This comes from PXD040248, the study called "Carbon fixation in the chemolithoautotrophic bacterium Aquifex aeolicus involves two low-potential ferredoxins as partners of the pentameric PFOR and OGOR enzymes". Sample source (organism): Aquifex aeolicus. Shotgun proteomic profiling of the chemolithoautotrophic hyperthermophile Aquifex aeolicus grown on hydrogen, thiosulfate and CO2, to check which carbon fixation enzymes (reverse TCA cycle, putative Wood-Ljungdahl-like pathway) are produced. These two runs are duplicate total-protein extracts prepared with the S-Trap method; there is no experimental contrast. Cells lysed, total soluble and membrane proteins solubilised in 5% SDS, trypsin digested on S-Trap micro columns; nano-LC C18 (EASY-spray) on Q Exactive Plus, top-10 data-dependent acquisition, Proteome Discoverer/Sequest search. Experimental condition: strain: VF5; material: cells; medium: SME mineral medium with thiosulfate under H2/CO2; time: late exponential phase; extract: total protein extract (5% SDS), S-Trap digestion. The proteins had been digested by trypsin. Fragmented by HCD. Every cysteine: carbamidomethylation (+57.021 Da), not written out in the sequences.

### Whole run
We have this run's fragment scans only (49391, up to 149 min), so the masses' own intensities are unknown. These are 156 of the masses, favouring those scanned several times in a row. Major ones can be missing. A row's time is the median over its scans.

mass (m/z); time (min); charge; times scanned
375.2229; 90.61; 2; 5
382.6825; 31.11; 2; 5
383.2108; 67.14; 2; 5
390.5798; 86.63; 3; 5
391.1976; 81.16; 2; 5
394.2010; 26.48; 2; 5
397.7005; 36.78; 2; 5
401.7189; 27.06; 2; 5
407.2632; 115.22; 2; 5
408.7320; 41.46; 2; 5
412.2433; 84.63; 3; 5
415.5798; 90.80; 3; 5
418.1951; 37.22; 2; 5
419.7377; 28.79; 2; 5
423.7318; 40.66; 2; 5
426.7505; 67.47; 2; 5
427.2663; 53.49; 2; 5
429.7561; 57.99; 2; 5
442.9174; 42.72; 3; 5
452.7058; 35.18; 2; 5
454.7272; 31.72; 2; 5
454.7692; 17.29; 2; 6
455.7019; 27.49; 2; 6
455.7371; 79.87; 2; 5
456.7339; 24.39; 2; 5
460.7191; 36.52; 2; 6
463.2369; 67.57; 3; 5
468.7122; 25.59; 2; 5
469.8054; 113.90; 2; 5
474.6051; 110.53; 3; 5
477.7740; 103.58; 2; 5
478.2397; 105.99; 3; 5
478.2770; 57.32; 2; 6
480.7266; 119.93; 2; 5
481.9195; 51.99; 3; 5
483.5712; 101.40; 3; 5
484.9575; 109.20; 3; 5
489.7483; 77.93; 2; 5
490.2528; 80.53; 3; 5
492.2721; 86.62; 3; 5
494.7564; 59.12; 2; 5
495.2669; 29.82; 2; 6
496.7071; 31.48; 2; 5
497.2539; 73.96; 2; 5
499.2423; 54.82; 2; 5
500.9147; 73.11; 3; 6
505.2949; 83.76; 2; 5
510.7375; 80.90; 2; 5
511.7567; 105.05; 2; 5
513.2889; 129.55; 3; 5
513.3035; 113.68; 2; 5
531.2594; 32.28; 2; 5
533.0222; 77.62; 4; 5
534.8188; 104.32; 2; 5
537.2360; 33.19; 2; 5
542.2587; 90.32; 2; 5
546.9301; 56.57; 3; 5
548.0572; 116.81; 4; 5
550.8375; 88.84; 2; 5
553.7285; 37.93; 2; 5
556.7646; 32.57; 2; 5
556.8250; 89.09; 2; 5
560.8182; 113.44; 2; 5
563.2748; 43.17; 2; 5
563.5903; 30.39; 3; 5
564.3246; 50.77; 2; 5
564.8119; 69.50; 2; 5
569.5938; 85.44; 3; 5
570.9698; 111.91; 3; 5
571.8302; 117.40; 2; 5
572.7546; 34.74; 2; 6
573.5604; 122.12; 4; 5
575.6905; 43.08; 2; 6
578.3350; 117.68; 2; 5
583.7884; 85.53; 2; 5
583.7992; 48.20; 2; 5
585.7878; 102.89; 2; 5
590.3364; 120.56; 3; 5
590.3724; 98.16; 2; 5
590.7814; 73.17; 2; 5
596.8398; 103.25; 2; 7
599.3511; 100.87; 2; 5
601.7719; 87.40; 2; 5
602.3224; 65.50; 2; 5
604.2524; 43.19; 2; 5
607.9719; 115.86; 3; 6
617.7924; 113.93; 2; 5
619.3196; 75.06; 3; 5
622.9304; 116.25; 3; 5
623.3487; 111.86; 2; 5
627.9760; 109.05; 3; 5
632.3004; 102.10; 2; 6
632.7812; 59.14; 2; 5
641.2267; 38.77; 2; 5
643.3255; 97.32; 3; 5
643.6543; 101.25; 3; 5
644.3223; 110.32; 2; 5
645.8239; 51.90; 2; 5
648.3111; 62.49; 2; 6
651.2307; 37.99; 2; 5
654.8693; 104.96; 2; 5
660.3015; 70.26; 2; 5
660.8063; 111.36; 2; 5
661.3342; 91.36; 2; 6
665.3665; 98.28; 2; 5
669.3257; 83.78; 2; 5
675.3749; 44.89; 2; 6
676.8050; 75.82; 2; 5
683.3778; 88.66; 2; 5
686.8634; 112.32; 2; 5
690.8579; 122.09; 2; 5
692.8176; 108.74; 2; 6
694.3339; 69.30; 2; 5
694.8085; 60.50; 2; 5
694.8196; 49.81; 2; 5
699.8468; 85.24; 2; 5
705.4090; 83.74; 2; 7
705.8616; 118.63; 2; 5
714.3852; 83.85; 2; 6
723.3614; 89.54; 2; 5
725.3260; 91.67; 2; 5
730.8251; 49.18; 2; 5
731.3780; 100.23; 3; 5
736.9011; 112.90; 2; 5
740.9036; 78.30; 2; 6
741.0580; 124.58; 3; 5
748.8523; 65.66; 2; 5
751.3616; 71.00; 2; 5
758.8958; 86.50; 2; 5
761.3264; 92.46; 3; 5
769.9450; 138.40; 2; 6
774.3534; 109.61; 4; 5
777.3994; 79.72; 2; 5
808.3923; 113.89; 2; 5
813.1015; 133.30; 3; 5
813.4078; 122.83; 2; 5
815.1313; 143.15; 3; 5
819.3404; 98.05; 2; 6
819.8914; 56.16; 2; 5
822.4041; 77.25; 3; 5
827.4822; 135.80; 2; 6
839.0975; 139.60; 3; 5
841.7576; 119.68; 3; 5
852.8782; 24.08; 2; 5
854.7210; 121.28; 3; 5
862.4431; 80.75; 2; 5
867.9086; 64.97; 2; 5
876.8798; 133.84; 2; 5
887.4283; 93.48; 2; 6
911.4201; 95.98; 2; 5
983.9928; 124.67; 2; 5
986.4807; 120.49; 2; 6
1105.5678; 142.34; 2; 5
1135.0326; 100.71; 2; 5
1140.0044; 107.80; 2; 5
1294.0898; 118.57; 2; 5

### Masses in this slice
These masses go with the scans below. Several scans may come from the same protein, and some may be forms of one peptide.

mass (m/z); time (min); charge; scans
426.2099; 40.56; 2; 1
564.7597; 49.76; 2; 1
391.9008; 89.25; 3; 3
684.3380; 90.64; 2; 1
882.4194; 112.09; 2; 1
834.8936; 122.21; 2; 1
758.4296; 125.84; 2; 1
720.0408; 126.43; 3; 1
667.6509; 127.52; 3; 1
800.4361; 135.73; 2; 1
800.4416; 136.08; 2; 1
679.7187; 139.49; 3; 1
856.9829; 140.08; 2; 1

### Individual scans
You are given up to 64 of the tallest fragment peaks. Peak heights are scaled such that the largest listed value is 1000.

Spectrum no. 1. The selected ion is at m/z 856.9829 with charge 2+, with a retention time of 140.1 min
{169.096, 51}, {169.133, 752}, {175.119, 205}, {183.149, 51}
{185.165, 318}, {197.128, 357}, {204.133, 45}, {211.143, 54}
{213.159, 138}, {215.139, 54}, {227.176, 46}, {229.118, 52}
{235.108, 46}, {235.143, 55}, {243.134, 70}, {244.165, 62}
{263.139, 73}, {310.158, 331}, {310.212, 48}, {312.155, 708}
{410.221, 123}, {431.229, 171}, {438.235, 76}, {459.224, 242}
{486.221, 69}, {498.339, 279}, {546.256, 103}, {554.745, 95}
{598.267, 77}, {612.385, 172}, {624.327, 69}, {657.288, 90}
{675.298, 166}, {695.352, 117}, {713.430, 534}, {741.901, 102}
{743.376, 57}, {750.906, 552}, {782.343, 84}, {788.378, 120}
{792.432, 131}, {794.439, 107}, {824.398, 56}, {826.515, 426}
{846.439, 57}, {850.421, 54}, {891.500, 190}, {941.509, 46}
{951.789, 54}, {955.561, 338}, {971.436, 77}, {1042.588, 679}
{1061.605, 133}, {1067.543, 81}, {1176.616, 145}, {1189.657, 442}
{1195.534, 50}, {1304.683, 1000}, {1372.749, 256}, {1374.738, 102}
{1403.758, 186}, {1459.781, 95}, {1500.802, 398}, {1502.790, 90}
Peak identities:
y1+ 175.119
y4+ 498.339
y5+ 612.385
y6+ 713.430
y7+ 826.515
y8+ 955.561
y9+ 1042.588
y10+ 1189.657
y11+ 1304.683
y12+ 1403.758
y13+ 1500.802
y13++ 750.906
b2+ 213.159
b3+ 310.212
y13-H2O++ 741.901
a2+ 185.165
int(VP-CO) 169.133
int(PL-CO) 183.149
int(VP) 197.128
int(PL) 211.143
int(IT) 215.139
int(LL) 227.176
int(FS) 235.108
int(EI) 243.134
int(PVD) 312.155
int(PVDF) 459.224
int(PVDFS) 546.256
int(PVDFSE) 675.298
What it could be:
  LVPVDFSEITNPLLR, probability 0.99
From: UspA domain-containing protein (aq_855, O67022)

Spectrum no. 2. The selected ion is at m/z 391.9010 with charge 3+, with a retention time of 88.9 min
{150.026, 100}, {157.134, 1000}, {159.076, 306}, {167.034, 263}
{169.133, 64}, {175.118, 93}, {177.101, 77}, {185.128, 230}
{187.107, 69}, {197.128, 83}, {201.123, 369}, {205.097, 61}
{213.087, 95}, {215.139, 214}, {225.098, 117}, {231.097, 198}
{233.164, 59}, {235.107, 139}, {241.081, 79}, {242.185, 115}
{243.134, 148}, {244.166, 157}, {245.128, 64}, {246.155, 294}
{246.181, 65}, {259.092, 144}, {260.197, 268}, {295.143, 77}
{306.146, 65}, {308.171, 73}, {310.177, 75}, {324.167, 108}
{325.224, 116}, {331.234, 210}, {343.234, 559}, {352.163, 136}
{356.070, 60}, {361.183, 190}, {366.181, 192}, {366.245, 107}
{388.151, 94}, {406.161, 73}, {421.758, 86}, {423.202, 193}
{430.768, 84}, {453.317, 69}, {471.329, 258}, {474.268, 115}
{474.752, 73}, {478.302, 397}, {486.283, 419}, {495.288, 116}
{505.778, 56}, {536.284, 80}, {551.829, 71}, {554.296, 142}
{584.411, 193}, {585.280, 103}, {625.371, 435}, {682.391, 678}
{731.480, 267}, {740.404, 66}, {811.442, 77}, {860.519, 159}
Peak identities:
y2+ 246.181
y3+ 343.234
y4+ 471.329
y5+ 584.411
y6+ 731.480
y6++ 366.245
y7+ 860.519
y7++ 430.768
y8++ 495.288
y9++ 551.829
b2+ 185.128
y3-H2O+ 325.224
y4-H2O+ 453.317
y7-H2O++ 421.758
y8-H2O++ 486.283
b9-NH3++ 505.778
a2+ 157.134
int(EEF-H2O) 388.151
int(EEF) 406.161
What it could be:
  ALEEFLKPVK, probability 0.99
From: UspA domain-containing protein (aq_855, O67022)

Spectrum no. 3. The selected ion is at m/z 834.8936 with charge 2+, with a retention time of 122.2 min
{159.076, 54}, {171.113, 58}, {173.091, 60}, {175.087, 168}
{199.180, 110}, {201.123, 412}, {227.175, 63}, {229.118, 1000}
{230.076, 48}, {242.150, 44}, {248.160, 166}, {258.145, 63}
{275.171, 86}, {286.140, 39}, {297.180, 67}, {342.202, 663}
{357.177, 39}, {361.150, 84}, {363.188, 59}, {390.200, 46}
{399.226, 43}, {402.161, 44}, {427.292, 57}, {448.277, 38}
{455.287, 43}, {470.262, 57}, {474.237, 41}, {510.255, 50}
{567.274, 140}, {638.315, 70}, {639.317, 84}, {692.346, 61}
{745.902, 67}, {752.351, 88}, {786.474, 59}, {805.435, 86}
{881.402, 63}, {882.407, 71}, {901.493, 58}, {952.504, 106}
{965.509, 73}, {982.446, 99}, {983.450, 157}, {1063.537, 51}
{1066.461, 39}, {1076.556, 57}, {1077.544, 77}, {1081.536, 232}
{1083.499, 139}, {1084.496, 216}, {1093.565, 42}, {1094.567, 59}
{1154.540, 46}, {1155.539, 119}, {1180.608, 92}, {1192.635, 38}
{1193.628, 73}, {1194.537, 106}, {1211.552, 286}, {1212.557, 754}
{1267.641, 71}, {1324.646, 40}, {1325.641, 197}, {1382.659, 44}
Peak identities:
y2+ 248.160
y4+ 448.277
y6+ 692.346
y7+ 805.435
y8+ 952.504
y9+ 1081.536
y10+ 1180.608
y11+ 1267.641
y12+ 1382.659
b2+ 173.091
b4+ 402.161
y9-H2O+ 1063.537
What it could be:
  ATNDSVEFLEDTVTK, probability 0.90
From: FAD/NAD(P)-binding domain-containing protein (aq_407, O66724)

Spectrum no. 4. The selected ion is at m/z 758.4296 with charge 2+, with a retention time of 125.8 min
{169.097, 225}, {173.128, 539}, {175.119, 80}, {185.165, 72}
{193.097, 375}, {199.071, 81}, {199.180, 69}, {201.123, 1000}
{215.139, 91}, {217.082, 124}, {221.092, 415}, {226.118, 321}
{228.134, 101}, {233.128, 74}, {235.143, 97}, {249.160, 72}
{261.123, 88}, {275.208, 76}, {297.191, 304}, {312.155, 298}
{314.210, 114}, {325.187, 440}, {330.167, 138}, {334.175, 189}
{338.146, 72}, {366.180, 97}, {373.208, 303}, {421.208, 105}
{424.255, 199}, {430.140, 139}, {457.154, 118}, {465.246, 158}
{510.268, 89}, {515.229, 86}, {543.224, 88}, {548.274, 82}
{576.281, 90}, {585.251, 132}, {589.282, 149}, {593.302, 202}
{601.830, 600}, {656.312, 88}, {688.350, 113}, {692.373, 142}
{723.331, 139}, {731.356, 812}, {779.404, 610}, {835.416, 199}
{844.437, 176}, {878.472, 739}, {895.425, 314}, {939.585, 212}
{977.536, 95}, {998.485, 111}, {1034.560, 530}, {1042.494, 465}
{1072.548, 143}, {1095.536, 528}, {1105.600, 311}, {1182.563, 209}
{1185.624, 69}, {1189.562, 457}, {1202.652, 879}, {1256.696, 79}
Peak identities:
y4+ 465.246
y5+ 593.302
y6+ 692.373
y7+ 779.404
y8+ 878.472
y9+ 977.536
y10+ 1034.560
y11+ 1105.600
y12+ 1202.652
y12++ 601.830
b2+ 201.123
b3+ 314.210
y5-NH3+ 576.281
y12-NH3+ 1185.624
a2+ 173.128
int(PAG) 226.118
int(AGV) 228.134
int(PAGV) 325.187
int(PAGVV) 424.255
What it could be:
  SLLPAGVVSVQGNFK, probability 0.99
From: Glutamate 5-kinase (proB, O67209)

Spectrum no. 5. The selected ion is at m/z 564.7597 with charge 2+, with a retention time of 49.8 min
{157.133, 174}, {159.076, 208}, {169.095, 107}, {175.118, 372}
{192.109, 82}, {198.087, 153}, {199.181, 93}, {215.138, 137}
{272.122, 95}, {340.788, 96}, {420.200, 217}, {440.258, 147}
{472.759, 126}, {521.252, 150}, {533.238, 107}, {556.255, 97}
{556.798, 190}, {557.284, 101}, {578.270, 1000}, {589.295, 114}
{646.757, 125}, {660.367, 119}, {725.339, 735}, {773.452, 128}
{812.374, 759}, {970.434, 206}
Peak identities:
y1+ 175.118
y4+ 420.200
y5+ 521.252
y6+ 578.270
y7+ 725.339
y8+ 812.374
y10+ 970.434
b2+ 159.076
b3-H2O+ 198.087
b6-H2O+ 533.238
What it could be:
  GTGTSFGTGGMR, probability 0.99
From: Glutamate 5-kinase (proB, O67209)

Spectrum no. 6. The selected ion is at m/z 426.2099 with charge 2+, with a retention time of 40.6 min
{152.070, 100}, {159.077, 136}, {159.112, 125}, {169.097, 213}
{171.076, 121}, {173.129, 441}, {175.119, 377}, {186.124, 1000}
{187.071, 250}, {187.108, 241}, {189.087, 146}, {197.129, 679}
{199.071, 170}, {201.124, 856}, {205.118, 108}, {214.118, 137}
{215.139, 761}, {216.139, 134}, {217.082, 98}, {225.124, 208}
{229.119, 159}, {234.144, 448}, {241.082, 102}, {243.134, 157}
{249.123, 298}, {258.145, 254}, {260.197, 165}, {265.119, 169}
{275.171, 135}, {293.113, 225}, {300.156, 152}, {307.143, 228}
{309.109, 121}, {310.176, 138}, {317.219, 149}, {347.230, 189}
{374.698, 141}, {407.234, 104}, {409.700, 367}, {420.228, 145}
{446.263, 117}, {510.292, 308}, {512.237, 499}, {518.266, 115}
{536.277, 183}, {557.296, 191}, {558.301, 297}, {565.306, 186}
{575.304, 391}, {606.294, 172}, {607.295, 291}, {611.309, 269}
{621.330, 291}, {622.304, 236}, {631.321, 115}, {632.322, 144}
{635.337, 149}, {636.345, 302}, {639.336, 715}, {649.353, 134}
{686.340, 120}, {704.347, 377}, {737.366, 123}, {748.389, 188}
Peak identities:
y2+ 260.197
y3+ 317.219
y4+ 446.263
y5+ 575.304
y6+ 704.347
y5-H2O+ 557.296
y6-H2O+ 686.340
a2+ 249.123
What it could be:
  FEEEGIK, probability 0.90
From: UspA domain-containing protein (aq_855, O67022)

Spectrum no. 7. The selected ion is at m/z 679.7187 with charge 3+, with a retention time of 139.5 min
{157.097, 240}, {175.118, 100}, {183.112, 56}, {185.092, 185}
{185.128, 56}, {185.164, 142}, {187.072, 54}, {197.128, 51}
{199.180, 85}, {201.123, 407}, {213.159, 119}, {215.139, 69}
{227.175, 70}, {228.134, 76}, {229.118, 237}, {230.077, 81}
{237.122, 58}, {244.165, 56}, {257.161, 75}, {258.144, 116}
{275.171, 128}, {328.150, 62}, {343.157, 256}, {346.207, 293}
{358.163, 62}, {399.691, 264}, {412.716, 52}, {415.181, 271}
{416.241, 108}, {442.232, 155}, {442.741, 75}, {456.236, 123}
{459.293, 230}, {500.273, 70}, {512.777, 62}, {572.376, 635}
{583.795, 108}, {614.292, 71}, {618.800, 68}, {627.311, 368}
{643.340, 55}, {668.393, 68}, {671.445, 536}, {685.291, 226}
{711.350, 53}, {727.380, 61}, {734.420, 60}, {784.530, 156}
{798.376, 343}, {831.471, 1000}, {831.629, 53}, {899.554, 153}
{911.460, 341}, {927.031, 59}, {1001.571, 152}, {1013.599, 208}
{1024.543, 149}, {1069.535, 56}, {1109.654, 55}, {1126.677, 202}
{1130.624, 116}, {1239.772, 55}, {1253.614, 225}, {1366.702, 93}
Peak identities:
y2+ 275.171
y3+ 346.207
y4+ 459.293
y5+ 572.376
y6+ 671.445
y7+ 784.530
y8+ 899.554
y9+ 1013.599
y10+ 1126.677
y11+ 1239.772
y16++ 927.031
b2+ 185.092
b6+ 685.291
b7+ 798.376
b7++ 399.691
b8+ 911.460
b8++ 456.236
b9+ 1024.543
b9++ 512.777
b11+ 1253.614
b11++ 627.311
b12+ 1366.702
y2-H2O+ 257.161
y2-NH3+ 258.144
y10-NH3+ 1109.654
b11-NH3++ 618.800
a2+ 157.097
int(LA) 185.128
int(LV-CO) 185.164
int(LI-CO) 199.180
int(DL-CO) 201.123
int(LV) 213.159
int(LI) 227.175
int(LN) 228.134
int(DL) 229.118
int(ND) 230.077
int(NDLV) 442.232
int(PYEAHL) 711.350
What it could be:
  SPYEAHLILNDLVLLAQK, probability 0.99
From: Uncharacterized protein aq_460 (aq_460, O66765)

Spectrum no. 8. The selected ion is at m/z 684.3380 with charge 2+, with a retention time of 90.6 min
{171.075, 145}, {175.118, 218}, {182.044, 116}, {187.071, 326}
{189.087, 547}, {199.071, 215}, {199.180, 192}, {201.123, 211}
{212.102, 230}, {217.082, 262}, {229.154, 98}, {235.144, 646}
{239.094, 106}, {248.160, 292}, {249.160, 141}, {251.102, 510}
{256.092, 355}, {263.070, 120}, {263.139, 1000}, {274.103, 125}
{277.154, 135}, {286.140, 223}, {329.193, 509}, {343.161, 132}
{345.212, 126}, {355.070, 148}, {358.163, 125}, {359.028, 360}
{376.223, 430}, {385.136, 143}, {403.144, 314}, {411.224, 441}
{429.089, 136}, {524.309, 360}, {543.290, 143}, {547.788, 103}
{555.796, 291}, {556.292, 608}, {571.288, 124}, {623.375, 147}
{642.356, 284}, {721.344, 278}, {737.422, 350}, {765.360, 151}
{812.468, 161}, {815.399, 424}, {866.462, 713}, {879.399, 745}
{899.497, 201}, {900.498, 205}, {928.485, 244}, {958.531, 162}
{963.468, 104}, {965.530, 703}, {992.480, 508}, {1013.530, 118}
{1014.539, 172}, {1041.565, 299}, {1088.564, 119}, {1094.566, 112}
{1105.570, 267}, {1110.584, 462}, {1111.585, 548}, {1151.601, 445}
Peak identities:
y2+ 248.160
y3+ 411.224
y4+ 524.309
y5+ 623.375
y6+ 737.422
y7+ 866.462
y8+ 965.530
y9+ 1094.566
y9++ 547.788
y10+ 1151.601
b2+ 217.082
b3+ 274.103
b4+ 403.144
b2-H2O+ 199.071
b3-H2O+ 256.092
b4-H2O+ 385.136
a2+ 189.087
int(GEV) 286.140
int(VEN) 343.161
int(EVE) 358.163
int(VLY) 376.223
What it could be:
  DTGEVENVLYTK, probability 0.99
From: Uncharacterized protein aq_460 (aq_460, O66765)

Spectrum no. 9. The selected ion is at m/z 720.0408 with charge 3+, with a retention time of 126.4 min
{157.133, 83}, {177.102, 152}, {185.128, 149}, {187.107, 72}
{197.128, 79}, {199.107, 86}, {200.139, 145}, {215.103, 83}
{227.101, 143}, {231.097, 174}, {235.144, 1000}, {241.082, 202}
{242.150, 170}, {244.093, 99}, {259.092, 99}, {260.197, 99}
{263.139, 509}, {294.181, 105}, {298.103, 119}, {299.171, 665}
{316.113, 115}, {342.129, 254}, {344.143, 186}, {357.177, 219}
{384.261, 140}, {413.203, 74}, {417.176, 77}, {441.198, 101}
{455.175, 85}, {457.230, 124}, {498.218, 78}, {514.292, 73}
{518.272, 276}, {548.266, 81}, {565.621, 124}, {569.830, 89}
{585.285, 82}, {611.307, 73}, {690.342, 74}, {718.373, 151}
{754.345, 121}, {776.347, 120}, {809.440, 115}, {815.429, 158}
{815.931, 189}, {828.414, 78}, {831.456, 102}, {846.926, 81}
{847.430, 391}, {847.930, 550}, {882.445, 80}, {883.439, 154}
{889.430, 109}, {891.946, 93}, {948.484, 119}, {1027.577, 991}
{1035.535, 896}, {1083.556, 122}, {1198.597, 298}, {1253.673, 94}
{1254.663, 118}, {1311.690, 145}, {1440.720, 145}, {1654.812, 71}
Peak identities:
y2+ 260.197
y4+ 518.272
y6+ 809.440
y8+ 1035.535
y9+ 1198.597
y10+ 1311.690
y11+ 1440.720
y13+ 1654.812
y14++ 891.946
y15++ 948.484
b2+ 263.139
b6+ 718.373
b7+ 847.430
y14-NH3++ 883.439
a2+ 235.144
int(DVE) 344.143
int(LQD) 357.177
int(DVEL) 457.230
int(PEYKEE) 776.347
What it could be:
  YVLQDVELYPEYKEELK, probability 0.90
From: Uncharacterized protein aq_460 (aq_460, O66765)

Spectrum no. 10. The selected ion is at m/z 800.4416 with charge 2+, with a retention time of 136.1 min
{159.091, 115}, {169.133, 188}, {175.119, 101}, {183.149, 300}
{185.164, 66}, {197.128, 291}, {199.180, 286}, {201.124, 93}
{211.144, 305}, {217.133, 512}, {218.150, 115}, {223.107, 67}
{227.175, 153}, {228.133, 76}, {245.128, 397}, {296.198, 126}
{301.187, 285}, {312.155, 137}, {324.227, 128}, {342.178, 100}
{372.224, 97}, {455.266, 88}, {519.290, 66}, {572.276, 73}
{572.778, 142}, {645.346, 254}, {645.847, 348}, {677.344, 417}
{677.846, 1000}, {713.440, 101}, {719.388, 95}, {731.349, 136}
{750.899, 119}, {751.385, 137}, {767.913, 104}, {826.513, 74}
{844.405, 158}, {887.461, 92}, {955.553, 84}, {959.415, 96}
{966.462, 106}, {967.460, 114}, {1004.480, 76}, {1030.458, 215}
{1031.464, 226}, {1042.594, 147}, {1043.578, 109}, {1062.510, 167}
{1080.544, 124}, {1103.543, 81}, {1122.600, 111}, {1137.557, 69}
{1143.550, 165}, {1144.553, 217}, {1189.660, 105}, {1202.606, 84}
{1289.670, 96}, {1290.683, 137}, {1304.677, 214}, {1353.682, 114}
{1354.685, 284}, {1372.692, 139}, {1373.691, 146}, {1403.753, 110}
Against scan 1, the neutral mass is about 113.08 Da lighter. Shared peaks include scan 1's y6+, y7+, y8+, y9+, y10+, y11+, y12+ and y13++. Shifted by that mass: scan 1's b3+ to 197.128 (b2+ here).
Peak identities:
y1+ 175.119
y6+ 713.440
y7+ 826.513
y8+ 955.553
y9+ 1042.594
y10+ 1189.660
y11+ 1304.677
y12+ 1403.753
y13++ 750.899
b2+ 197.128
b3+ 296.198
b8+ 887.461
a2+ 169.133
What it could be:
  VPVDFSEITNPLLR, probability 0.99
From: UspA domain-containing protein (aq_855, O67022)

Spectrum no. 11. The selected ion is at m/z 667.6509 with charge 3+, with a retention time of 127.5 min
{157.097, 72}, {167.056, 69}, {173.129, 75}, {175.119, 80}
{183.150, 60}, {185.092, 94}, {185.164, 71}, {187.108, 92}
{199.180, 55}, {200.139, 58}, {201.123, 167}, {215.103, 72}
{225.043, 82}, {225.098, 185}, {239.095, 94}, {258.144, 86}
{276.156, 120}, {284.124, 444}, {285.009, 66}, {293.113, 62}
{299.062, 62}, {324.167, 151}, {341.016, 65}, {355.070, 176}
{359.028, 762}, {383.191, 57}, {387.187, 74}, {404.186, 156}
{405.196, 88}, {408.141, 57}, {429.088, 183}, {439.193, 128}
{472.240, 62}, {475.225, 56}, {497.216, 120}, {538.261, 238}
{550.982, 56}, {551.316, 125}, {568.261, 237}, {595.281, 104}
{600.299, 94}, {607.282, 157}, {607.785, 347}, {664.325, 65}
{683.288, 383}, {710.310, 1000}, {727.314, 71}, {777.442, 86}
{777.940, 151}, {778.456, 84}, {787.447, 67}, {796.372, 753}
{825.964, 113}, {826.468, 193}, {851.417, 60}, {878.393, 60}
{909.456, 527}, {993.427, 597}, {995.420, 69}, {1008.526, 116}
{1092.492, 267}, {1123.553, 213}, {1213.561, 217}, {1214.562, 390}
Peak identities:
y2+ 276.156
y3+ 405.196
y4+ 568.261
y5+ 683.288
y6+ 796.372
y7+ 909.456
y8+ 1008.526
y9+ 1123.553
b2+ 225.098
b3+ 324.167
b4+ 439.193
b5+ 538.261
b6+ 595.281
b7+ 710.310
b8++ 404.186
b9+ 878.393
b10+ 993.427
b10++ 497.216
b11+ 1092.492
y2-H2O+ 258.144
y3-H2O+ 387.187
int(VG) 157.097
int(VD-CO) 187.108
int(VD) 215.103
int(DPA) 284.124
int(YE) 293.113
int(PADV) 383.191
int(DYE) 408.141
What it could be:
  SHVDVGDPADVILDYEEK, probability 0.99
From: UspA domain-containing protein (aq_855, O67022)

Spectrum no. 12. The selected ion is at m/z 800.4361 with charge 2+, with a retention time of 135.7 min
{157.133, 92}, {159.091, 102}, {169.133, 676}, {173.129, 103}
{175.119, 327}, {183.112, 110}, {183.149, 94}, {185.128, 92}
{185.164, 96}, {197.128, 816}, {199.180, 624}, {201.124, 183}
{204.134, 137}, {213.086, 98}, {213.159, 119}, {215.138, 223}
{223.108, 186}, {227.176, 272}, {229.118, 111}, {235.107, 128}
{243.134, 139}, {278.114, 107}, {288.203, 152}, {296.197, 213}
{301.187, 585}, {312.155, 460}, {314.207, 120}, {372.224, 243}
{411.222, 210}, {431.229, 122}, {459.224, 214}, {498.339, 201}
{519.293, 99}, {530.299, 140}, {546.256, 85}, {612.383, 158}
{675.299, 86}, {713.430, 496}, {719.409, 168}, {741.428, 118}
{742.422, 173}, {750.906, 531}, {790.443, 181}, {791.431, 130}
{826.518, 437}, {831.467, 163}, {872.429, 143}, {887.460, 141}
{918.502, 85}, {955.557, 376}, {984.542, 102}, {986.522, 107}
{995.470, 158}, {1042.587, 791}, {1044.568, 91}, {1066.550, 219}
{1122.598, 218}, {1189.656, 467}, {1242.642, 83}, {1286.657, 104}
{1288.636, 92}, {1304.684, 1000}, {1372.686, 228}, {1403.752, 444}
Same precursor as scan 10 and at about the same time. Shared peaks include scan 10's y6+, y7+, y8+, y9+, y10+, y11+, y12+ and y13++.
Peak identities:
y1+ 175.119
y2+ 288.203
y4+ 498.339
y5+ 612.383
y6+ 713.430
y7+ 826.518
y8+ 955.557
y9+ 1042.587
y10+ 1189.656
y11+ 1304.684
y12+ 1403.752
y13++ 750.906
b2+ 197.128
b3+ 296.197
b4+ 411.222
a2+ 169.133
prec-H2O++ 791.431
int(LL-CO) 199.180
int(IT) 215.138
int(LL) 227.176
int(FS) 235.107
int(EI) 243.134
int(PVD) 312.155
int(PVDF) 459.224
int(PVDFS) 546.256
int(PVDFSE) 675.299
What it could be:
  VPVDFSEITNPLLR, probability 0.90
From: UspA domain-containing protein (aq_855, O67022)

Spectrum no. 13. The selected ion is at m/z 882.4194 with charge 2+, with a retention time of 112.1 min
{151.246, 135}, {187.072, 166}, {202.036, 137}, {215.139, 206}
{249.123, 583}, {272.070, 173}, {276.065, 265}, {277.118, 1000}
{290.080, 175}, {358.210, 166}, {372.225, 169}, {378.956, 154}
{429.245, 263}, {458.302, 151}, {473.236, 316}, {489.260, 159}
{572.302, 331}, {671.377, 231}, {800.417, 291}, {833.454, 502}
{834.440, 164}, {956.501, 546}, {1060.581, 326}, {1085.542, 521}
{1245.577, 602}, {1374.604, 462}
Peak identities:
y3+ 358.210
y4+ 473.236
y5+ 572.302
y6+ 671.377
y7+ 800.417
y9+ 956.501
y10+ 1085.542
y11+ 1245.577
y12+ 1374.604
b2+ 277.118
a2+ 249.123
int(EG) 187.072
int(EC-H2O) 272.070
int(EC) 290.080
What it could be:
  FEIECEGVEVVDNPK, probability 0.90
From: FAD/NAD(P)-binding domain-containing protein (aq_407, O66724)

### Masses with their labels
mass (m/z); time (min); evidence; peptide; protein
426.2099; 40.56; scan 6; FEEEGIK; UspA domain-containing protein (O67022)
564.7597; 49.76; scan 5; GTGTSFGTGGMR; proB
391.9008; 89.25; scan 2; ALEEFLKPVK; UspA domain-containing protein (O67022)
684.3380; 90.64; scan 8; DTGEVENVLYTK; aq_460
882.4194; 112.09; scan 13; FEIECEGVEVVDNPK; FAD/NAD(P)-binding domain-containing protein (O66724)
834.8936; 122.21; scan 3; ATNDSVEFLEDTVTK; FAD/NAD(P)-binding domain-containing protein (O66724)
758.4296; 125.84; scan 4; SLLPAGVVSVQGNFK; proB
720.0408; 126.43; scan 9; YVLQDVELYPEYKEELK; aq_460
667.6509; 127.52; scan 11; SHVDVGDPADVILDYEEK; UspA domain-containing protein (O67022)
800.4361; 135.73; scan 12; VPVDFSEITNPLLR; UspA domain-containing protein (O67022)
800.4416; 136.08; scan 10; VPVDFSEITNPLLR; UspA domain-containing protein (O67022)
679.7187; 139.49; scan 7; SPYEAHLILNDLVLLAQK; aq_460
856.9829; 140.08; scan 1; LVPVDFSEITNPLLR; UspA domain-containing protein (O67022)

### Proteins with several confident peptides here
- Scans 1, 2, 6, 10, 11 and 12: 5 peptides of UspA domain-containing protein (aq_855, O67022). These scans cover residues 7-21, 79-88, 91-108 and 226-232 of its 297 residues.
- Scans 3 and 13: 2 peptides of FAD/NAD(P)-binding domain-containing protein (aq_407, O66724). These scans cover residues 77-91 and 123-137 of its 203 residues.
- Scans 4 and 5: 2 peptides of Glutamate 5-kinase (proB, O67209). These scans cover residues 195-206 and 283-297 of its 356 residues.
- Scans 7, 8 and 9: 3 peptides of Uncharacterized protein aq_460 (aq_460, O66765). These scans cover residues 58-69, 102-119 and 129-145 of its 203 residues.